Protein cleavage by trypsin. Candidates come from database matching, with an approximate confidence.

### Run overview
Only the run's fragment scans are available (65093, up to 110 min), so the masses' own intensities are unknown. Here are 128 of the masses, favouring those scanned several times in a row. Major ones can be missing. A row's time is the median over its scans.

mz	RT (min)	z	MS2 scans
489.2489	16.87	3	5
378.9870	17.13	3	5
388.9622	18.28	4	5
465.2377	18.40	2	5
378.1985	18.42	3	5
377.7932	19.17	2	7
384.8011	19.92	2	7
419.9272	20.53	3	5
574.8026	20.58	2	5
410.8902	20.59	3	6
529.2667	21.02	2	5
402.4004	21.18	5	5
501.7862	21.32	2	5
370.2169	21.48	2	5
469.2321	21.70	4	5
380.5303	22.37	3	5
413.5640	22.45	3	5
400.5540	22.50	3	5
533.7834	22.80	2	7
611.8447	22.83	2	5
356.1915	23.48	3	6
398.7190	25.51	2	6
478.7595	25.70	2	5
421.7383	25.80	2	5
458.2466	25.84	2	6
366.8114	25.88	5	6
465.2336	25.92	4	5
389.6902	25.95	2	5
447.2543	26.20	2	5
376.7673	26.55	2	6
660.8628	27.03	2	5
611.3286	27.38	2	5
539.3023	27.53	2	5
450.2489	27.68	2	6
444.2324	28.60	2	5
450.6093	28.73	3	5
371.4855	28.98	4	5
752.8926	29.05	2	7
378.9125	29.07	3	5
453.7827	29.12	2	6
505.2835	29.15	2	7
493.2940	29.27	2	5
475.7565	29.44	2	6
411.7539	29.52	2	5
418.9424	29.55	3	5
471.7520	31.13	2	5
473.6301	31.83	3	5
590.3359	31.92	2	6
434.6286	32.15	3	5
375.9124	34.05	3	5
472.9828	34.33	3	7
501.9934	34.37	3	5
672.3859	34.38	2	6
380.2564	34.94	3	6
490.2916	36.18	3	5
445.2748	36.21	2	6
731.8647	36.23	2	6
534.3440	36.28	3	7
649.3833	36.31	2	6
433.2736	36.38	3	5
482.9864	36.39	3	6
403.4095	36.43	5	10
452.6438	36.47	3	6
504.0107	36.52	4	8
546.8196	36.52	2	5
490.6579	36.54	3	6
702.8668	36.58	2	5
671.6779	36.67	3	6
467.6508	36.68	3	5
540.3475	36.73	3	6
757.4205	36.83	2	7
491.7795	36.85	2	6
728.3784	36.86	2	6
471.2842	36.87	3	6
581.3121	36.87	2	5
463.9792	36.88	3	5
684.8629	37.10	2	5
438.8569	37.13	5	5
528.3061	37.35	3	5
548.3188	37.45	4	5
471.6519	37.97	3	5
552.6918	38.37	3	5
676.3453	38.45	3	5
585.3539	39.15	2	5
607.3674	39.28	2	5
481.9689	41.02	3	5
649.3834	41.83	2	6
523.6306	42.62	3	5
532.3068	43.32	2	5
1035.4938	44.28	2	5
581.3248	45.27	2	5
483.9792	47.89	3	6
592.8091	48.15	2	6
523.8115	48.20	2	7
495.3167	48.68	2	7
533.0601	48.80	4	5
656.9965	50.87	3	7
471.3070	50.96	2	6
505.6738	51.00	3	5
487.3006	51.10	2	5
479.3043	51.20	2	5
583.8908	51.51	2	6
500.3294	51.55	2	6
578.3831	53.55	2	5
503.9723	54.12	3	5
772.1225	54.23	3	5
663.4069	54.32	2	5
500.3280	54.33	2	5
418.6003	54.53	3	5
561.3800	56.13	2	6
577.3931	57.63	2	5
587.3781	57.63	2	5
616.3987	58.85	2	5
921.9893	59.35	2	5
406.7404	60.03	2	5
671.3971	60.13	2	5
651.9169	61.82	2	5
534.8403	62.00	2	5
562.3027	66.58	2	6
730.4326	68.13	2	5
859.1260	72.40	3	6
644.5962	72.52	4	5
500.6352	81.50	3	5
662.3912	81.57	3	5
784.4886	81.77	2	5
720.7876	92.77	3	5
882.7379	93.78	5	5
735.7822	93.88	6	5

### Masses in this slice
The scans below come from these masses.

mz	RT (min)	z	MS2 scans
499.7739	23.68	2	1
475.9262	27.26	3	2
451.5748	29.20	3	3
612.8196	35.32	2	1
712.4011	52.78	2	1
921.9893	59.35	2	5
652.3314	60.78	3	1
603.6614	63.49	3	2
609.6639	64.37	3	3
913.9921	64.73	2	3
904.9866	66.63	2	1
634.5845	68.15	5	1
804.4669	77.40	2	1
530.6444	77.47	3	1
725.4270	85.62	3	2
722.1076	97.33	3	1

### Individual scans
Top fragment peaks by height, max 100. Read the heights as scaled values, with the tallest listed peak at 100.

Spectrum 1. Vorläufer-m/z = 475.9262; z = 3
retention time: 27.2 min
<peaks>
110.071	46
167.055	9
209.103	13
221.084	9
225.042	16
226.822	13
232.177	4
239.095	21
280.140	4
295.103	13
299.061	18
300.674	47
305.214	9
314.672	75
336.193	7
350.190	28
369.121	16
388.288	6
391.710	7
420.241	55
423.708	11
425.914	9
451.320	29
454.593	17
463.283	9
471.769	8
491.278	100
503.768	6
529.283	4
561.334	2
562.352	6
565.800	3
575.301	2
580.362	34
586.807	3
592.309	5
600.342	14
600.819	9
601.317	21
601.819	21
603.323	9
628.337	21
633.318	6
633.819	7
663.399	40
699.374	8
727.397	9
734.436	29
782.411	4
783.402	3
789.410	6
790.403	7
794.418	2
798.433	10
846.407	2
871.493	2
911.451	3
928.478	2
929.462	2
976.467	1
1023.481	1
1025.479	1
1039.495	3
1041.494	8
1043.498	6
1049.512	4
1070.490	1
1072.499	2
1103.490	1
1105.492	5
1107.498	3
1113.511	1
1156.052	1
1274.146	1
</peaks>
Hits:
1. [+304.2071]-DAHAM[+15.9949]EK[+304.2071]	high
Explained peaks: 110.07 (imm. H); 209.10 (AH internal); 280.14 (AHA internal); 305.21 (whole tag); 314.67 (b3^2); 350.19 (b4^2); 420.24 (b1); 423.71 (b5^2); 451.32 (y1); 454.59 (p-CH4SO^3); 463.28 (a2); 471.77 (y6-CH4SO^2); 491.28 (b2); 503.77 (y6^2); 562.35 (y2-H2O); 580.36 (y2); 600.34 (a3); 628.34 (b3); 663.40 (y3-CH4SO); 699.37 (b4); 727.40 (y3); 734.44 (y4-CH4SO); 782.41 (b5-CH4SO); 798.43 (y4); 846.41 (b5); 871.49 (y5-CH4SO); 911.45 (b6-CH4SO)

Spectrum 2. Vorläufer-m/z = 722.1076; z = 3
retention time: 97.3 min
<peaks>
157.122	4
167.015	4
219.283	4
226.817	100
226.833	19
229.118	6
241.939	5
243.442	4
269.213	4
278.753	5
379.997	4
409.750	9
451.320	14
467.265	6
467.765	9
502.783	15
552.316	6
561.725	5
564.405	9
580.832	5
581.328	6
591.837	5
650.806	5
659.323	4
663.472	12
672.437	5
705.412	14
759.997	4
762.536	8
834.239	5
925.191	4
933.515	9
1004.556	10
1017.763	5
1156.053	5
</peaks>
Hits:
1. [+304.2071]-VDSVLDAVGELVVLK[+304.2071]	high
Explained peaks: 451.32 (y1); 564.41 (y2); 663.47 (y3); 705.41 (b4); 762.54 (y4); 933.52 (b6); 1004.56 (b7)

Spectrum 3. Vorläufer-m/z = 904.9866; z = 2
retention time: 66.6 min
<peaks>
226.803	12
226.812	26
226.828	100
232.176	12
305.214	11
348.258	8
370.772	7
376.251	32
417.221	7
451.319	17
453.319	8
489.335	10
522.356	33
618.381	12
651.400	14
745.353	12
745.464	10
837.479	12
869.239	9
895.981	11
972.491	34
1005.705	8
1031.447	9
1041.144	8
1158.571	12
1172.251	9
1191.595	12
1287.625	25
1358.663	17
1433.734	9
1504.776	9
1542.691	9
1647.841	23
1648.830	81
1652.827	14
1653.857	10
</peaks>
Hits:
1. [+304.2071]-ALEGD[-18.0106]AEWEAK[+304.2071]	low
2. [+304.2071]-ALEGDAE[-18.0106]WEAK[+304.2071]	very low
These differ only in where the modification sits.
Explained peaks for the first candidate: 305.21 (whole tag); 348.26 (a1); 376.25 (b1); 451.32 (y1); 489.34 (b2); 522.36 (y2); 618.38 (b3); 651.40 (y3); 837.48 (y4); 895.98 (p-H2O^2); 972.49 (b7); 1158.57 (b8); 1191.60 (y8); 1287.63 (b9); 1358.66 (b10); 1433.73 (y10)

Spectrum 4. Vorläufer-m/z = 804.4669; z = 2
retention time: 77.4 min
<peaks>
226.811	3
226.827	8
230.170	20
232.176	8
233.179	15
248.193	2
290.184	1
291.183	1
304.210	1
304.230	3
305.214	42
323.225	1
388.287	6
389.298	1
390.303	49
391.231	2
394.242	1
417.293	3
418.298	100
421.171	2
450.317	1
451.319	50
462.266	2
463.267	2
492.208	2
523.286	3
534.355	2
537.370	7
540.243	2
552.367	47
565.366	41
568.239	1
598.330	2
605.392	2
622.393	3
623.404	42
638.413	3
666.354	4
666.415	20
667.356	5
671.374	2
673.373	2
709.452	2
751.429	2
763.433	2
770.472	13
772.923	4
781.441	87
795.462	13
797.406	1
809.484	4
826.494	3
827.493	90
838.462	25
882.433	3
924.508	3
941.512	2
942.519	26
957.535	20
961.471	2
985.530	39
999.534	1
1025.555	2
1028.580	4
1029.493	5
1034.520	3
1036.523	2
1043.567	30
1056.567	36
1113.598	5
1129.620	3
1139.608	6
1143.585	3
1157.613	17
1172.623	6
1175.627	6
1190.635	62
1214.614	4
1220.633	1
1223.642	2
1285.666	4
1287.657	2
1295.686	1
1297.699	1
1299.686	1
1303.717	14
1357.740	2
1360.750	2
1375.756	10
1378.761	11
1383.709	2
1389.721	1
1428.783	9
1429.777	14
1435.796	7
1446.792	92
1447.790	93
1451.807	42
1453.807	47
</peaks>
Hits:
1. [+304.2071]-IFTDGFATK[+304.2071]	high
Explained peaks: 305.21 (whole tag); 390.30 (a1); 418.30 (b1); 421.17 (FTDG internal); 451.32 (y1); 534.36 (y2-H2O); 537.37 (a2); 552.37 (y2); 565.37 (b2); 605.39 (y3-H2O); 623.40 (y3); 638.41 (a3); 666.42 (b3); 763.43 (b4-H2O); 770.47 (y4); 781.44 (b4); 795.46 (p-H2O^2); 809.48 (y5-H2O); 827.49 (y5); 838.46 (b5); 924.51 (y6-H2O); 942.52 (y6); 957.54 (a6); 985.53 (b6); 1025.56 (y7-H2O); 1043.57 (y7); 1056.57 (b7); 1129.62 (a8); 1139.61 (b8-H2O); 1157.61 (b8); 1172.62 (y8-H2O); 1190.64 (y8)

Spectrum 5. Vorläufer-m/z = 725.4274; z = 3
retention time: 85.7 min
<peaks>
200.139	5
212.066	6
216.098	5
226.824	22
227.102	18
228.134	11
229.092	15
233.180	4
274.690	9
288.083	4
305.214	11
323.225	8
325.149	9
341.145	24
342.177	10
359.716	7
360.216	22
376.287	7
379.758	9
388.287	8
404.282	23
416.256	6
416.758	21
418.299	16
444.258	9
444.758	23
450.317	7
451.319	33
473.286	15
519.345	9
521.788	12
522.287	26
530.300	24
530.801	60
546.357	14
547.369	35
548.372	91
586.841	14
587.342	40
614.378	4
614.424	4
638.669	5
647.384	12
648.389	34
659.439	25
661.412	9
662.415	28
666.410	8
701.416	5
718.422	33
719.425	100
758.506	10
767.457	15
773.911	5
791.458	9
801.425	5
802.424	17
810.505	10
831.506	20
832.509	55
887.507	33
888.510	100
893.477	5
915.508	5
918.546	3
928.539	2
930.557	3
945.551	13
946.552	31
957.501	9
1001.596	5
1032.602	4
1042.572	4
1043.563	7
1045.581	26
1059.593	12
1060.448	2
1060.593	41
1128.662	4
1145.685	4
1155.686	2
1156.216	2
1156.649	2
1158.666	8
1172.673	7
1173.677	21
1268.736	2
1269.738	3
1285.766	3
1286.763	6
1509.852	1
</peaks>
Hits:
1. [+304.2071]-LTEALNNLIPENPK[+304.2071]	high
Explained peaks: 200.14 (LN-CO internal); 227.10 (PE internal); 228.13 (LN internal); 229.09 (NN internal); 274.69 (y2^2); 305.21 (whole tag); 341.15 (PEN internal); 342.18 (LNN internal); 418.30 (b1); 444.76 (y5^2); 451.32 (y1); 519.35 (b2); 548.37 (y2); 648.39 (b3); 662.42 (y3); 701.42 (b4-H2O); 719.43 (b4); 791.46 (y4); 832.51 (b5); 888.51 (y5); 928.54 (b6-H2O); 946.55 (b6); 1001.60 (y6); 1032.60 (a7); 1043.56 (b7-NH3); 1060.59 (b7); 1145.69 (a8); 1156.65 (b8-NH3); 1173.68 (b8); 1269.74 (b9-NH3); 1286.76 (b9); 1509.85 (y11-NH3)

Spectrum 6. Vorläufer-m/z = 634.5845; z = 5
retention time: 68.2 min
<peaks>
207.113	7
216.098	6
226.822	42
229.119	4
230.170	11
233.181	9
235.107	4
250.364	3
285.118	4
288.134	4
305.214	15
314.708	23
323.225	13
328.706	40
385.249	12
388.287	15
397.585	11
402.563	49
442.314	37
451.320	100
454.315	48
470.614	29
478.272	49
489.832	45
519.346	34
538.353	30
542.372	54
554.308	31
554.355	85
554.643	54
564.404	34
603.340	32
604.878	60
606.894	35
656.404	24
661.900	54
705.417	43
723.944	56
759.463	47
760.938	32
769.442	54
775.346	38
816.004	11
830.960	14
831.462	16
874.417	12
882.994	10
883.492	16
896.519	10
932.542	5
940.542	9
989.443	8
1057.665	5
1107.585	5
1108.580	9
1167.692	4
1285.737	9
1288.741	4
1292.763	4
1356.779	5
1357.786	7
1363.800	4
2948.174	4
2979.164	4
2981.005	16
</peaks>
Hits:
1. [+304.2071]-K[+304.2071]AVAETNSQLASFESIK[+304.2071]K[+304.2071] with an M+1 precursor	high
Explained peaks: 207.11 (SF-CO internal); 216.10 (TN internal); 235.11 (SF internal); 305.21 (whole tag); 442.31 (y2^2); 451.32 (y1); 454.32 (b3^2); 489.83 (b4^2); 542.37 (y4^2); 554.36 (b5^2); 604.88 (b6^2); 606.89 (y5^2); 661.90 (b7^2); 705.42 (b8^2); 723.94 (y7^2); 759.46 (y8^2); 760.94 (b9-NH3^2); 769.44 (b9^2); 816.00 (y9^2)

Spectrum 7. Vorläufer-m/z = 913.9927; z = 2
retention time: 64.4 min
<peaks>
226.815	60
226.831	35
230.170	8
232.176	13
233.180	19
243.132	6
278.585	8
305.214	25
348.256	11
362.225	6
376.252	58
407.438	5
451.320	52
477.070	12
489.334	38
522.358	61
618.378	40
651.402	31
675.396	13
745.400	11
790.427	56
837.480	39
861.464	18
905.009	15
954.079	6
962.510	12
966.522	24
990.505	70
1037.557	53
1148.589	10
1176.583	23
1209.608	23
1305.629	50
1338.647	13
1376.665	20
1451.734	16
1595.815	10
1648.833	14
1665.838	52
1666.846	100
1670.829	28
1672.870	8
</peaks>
Hits:
1. [+304.2071]-ALEGDAEWEAK[+304.2071]	high
Explained peaks: 243.13 (LE internal); 305.21 (whole tag); 348.26 (a1); 376.25 (b1); 451.32 (y1); 489.33 (b2); 522.36 (y2); 618.38 (b3); 651.40 (y3); 675.40 (b4); 790.43 (b5); 837.48 (y4); 861.46 (b6); 962.51 (a7); 966.52 (y5); 990.51 (b7); 1037.56 (y6); 1148.59 (a8); 1176.58 (b8); 1209.61 (y8); 1305.63 (b9); 1338.65 (y9); 1376.67 (b10); 1451.73 (y10)

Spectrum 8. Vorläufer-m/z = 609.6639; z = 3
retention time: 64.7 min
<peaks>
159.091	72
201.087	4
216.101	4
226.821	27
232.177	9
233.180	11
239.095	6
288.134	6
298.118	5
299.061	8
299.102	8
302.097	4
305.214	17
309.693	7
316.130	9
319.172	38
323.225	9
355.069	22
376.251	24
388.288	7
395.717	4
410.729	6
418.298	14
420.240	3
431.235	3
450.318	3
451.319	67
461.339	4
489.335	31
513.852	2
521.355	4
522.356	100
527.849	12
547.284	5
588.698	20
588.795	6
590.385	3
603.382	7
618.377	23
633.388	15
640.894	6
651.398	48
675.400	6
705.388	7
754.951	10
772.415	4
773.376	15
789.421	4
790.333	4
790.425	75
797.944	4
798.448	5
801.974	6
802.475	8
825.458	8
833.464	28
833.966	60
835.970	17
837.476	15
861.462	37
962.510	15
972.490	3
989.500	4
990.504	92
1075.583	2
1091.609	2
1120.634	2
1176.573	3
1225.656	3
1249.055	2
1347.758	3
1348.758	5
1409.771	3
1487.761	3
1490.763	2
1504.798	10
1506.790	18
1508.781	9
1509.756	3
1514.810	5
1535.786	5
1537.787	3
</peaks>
Same neutral mass as scan 7, in a different charge state and at about the same time. Shared peaks include that scan's b5, b6, b7, b8, y1, y2, y3 and y4.
Hits:
1. [+304.2071]-ALEGDAEWEAK[+304.2071]	high
Explained peaks: 159.09 (imm. W); 201.09 (AE internal); 288.13 (EW-CO internal); 298.12 (EW-H2O internal); 302.10 (EGD internal); 305.21 (whole tag); 316.13 (EW internal); 376.25 (b1); 410.73 (y4-NH3^2); 451.32 (y1); 461.34 (a2); 489.34 (b2); 522.36 (y2); 590.39 (a3); 618.38 (b3); 633.39 (y3-H2O); 651.40 (y3); 675.40 (b4); 772.42 (b5-H2O); 790.43 (b5); 833.46 (a6); 837.48 (y4); 861.46 (b6); 962.51 (a7); 972.49 (b7-H2O); 990.50 (b7); 1176.57 (b8)

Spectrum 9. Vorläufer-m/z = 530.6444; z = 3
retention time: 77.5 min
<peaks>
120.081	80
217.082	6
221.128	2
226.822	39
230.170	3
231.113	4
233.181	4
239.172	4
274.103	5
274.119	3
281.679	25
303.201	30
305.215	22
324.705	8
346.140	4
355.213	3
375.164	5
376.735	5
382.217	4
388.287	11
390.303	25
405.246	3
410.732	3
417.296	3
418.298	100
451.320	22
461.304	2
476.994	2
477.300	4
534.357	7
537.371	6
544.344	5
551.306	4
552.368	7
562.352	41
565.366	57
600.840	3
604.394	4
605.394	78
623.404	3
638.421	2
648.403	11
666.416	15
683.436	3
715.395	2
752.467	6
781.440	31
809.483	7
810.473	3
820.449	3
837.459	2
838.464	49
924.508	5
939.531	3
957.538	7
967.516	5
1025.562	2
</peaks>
Hits: no reliable match

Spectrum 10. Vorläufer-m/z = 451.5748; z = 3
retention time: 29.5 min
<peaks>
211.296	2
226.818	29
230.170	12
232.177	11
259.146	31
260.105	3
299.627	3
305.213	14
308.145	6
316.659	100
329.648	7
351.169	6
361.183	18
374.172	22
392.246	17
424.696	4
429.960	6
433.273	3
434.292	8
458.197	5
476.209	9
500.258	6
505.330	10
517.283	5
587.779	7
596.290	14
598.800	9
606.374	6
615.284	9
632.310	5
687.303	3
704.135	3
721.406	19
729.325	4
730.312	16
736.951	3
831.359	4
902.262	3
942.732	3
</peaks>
Hits:
1. [+304.2071]-SLTN[+0.9840]DRGER	high
Explained peaks: 259.15 (y4^2); 305.21 (whole tag); 308.15 (y5-NH3^2); 316.66 (y5^2); 361.18 (y3); 374.17 (y6^2); 392.25 (b1); 424.70 (y7^2); 458.20 (DRGE internal); 500.26 (y4-NH3); 505.33 (b2); 517.28 (y4); 606.37 (b3); 615.28 (y5-NH3); 632.31 (y5); 721.41 (b4); 729.33 (y6-H2O); 730.31 (y6-NH3); 831.36 (y7-NH3)

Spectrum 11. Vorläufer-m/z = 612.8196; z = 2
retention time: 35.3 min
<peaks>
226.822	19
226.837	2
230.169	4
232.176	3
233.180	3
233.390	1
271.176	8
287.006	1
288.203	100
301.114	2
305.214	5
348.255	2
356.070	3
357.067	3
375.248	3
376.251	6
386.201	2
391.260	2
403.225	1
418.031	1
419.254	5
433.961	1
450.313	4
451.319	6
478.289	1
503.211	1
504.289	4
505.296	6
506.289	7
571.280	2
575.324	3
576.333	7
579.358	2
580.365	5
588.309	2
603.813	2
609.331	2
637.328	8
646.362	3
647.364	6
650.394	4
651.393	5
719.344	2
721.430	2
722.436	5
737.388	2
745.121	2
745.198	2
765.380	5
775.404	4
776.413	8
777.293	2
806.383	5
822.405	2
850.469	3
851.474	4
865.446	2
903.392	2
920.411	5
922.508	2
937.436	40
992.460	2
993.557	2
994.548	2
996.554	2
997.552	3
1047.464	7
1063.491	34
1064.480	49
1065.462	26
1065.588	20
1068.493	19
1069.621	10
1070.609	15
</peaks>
Hits:
1. [+304.2071]-NSMQGDIR	high
Explained peaks: 271.18 (y2-NH3); 288.20 (y2); 301.11 (QGD internal); 305.21 (whole tag); 386.20 (y3-NH3); 391.26 (a1); 403.23 (y3); 419.25 (b1); 478.29 (a2); 506.29 (b2); 571.28 (y5-NH3); 588.31 (y5); 603.81 (p-H2O^2); 609.33 (a3); 637.33 (b3); 719.34 (y6); 737.39 (a4); 765.38 (b4); 806.38 (y7); 822.41 (b5); 920.41 (b6-NH3); 937.44 (b6)

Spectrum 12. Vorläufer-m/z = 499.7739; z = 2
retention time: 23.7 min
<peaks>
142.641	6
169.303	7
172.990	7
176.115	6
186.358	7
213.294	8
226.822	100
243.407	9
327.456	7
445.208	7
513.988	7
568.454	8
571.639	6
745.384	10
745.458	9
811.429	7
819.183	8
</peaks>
Hits: unidentified

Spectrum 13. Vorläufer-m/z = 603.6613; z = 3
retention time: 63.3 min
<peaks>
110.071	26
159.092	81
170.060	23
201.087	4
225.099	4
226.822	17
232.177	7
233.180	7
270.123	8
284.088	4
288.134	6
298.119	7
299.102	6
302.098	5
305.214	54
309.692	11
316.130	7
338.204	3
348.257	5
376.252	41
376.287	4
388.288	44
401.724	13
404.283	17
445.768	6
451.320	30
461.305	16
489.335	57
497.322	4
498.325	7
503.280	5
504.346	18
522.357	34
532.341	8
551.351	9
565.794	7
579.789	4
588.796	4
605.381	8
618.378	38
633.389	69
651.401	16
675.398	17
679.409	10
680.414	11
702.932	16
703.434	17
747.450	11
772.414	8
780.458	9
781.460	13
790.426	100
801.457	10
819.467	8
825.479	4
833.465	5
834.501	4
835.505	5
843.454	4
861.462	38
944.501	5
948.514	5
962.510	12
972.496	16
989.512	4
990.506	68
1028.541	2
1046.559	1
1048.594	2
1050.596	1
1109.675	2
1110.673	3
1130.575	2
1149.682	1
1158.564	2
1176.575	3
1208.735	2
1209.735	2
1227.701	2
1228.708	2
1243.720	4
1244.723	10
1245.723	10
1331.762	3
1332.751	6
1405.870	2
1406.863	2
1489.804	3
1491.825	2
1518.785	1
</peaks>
Against scan 8, this peptide measures about 18.01 Da lighter. Recurring here: scan 8's b3, b4, b5, b6, b7, b8, y1 and y2. Shifted by that mass: that scan's y3 to 633.39, y4 to 819.47.
Hits:
1. [+304.2071]-ALEGDAEWE[-18.0106]AK[+304.2071]	medium
Explained peaks: 159.09 (imm. W); 201.09 (AE internal); 270.12 (WE[-18.0106]-CO internal); 284.09 (EGD-H2O internal); 288.13 (EW-CO internal); 298.12 (WE[-18.0106] internal); 302.10 (EGD internal); 305.21 (whole tag); 316.13 (EW internal); 348.26 (a1); 376.25 (b1); 401.72 (y4-NH3^2); 451.32 (y1); 489.34 (b2); 504.35 (y2-H2O); 522.36 (y2); 618.38 (b3); 633.39 (y3); 675.40 (b4); 772.41 (b5-H2O); 790.43 (b5); 801.46 (y4-H2O); 819.47 (y4); 833.47 (a6); 843.45 (b6-H2O); 861.46 (b6); 948.51 (y5); 962.51 (a7); 972.50 (b7-H2O); 990.51 (b7); 1158.56 (b8-H2O); 1176.58 (b8)

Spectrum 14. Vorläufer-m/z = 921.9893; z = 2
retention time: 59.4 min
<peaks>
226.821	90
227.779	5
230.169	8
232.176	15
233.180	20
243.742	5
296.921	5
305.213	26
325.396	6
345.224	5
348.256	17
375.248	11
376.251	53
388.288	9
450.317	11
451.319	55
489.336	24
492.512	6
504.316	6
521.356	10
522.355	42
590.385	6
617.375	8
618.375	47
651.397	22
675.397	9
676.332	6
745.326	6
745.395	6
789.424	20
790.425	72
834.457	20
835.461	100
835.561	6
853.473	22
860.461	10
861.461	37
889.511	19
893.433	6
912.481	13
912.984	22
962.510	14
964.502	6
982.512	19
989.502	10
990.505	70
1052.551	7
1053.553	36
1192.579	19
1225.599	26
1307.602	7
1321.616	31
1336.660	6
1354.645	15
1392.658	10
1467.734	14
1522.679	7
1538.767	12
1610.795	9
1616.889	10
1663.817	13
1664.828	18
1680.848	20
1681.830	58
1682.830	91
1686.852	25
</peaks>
Against scan 7, the neutral mass is about 15.99 Da heavier. The peaks in common include scan 7's b3, b4, b5, b6, b7, y1, y2 and y3. Moved by the same mass: scan 7's b8 to 1192.58, b9 to 1321.62, b10 to 1392.66, y4 to 853.47, y5 to 982.51.
Hits:
1. [+304.2071]-ALEGDAEW[+15.9949]EAK[+304.2071]	fairly high
Explained peaks: 305.21 (whole tag); 348.26 (a1); 376.25 (b1); 451.32 (y1); 489.34 (b2); 522.36 (y2); 590.39 (a3); 618.38 (b3); 651.40 (y3); 675.40 (b4); 790.43 (b5); 835.46 (y4-H2O); 853.47 (y4); 861.46 (b6); 912.98 (p-H2O^2); 962.51 (a7); 964.50 (y5-H2O); 982.51 (y5); 990.51 (b7); 1053.55 (y6); 1192.58 (b8); 1225.60 (y8); 1321.62 (b9); 1354.65 (y9); 1392.66 (b10); 1467.73 (y10)

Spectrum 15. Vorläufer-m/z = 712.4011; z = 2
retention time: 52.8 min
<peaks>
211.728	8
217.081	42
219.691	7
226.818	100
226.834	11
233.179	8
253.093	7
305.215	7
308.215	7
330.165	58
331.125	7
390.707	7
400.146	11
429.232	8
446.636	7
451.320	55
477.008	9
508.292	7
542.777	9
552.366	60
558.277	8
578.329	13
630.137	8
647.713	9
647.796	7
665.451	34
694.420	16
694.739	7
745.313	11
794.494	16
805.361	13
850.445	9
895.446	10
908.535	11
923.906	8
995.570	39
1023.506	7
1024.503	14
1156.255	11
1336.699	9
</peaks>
Hits:
1. SELVSNELTK[+304.2071]	high
Explained peaks: 217.08 (b2); 305.22 (whole tag); 330.17 (b3); 331.13 (SNE internal); 429.23 (b4); 451.32 (y1); 552.37 (y2); 665.45 (y3); 794.49 (y4); 908.54 (y5); 995.57 (y6)

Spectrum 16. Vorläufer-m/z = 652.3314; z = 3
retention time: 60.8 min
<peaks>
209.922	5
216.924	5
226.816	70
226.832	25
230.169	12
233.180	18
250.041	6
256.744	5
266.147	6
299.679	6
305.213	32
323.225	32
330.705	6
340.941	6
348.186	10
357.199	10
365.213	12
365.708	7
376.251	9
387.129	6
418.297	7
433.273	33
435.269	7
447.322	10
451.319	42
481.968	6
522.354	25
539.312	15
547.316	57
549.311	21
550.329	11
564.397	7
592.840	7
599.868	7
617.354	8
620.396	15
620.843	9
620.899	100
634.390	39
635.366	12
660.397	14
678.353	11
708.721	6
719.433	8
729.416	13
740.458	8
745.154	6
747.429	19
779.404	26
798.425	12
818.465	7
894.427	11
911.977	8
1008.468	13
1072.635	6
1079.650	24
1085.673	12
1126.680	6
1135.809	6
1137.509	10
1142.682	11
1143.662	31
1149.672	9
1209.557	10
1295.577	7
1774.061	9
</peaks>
Hits:
1. [+304.2071]-QNLSAENDTENFLR	high
Explained peaks: 305.21 (whole tag); 433.27 (b1); 435.27 (y3); 547.32 (b2); 549.31 (y4); 660.40 (b3); 678.35 (y5); 719.43 (a4); 729.42 (b4-H2O); 747.43 (b4); 779.40 (y6); 818.47 (b5); 894.43 (y7); 1008.47 (y8); 1137.51 (y9); 1295.58 (y11)

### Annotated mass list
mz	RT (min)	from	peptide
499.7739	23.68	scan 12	unknown
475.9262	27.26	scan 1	[+304.2071]-DAHAM[+15.9949]EK[+304.2071]
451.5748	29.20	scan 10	[+304.2071]-SLTN[+0.9840]DRGER
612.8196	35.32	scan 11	[+304.2071]-NSMQGDIR
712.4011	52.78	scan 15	SELVSNELTK[+304.2071]
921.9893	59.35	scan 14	[+304.2071]-ALEGDAEW[+15.9949]EAK[+304.2071]
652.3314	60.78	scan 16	[+304.2071]-QNLSAENDTENFLR
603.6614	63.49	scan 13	[+304.2071]-ALEGDAEWE[-18.0106]AK[+304.2071] (uncertain)
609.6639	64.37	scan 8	[+304.2071]-ALEGDAEWEAK[+304.2071]
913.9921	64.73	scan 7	[+304.2071]-ALEGDAEWEAK[+304.2071]
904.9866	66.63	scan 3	[+304.2071]-ALEGD[-18.0106]AEWEAK[+304.2071] (site uncertain)
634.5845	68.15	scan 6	[+304.2071]-K[+304.2071]AVAETNSQLASFESIK[+304.2071]K[+304.2071] with an M+1 precursor
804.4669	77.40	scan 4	[+304.2071]-IFTDGFATK[+304.2071]
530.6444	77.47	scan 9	unknown
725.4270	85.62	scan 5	[+304.2071]-LTEALNNLIPENPK[+304.2071]
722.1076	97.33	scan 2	[+304.2071]-VDSVLDAVGELVVLK[+304.2071]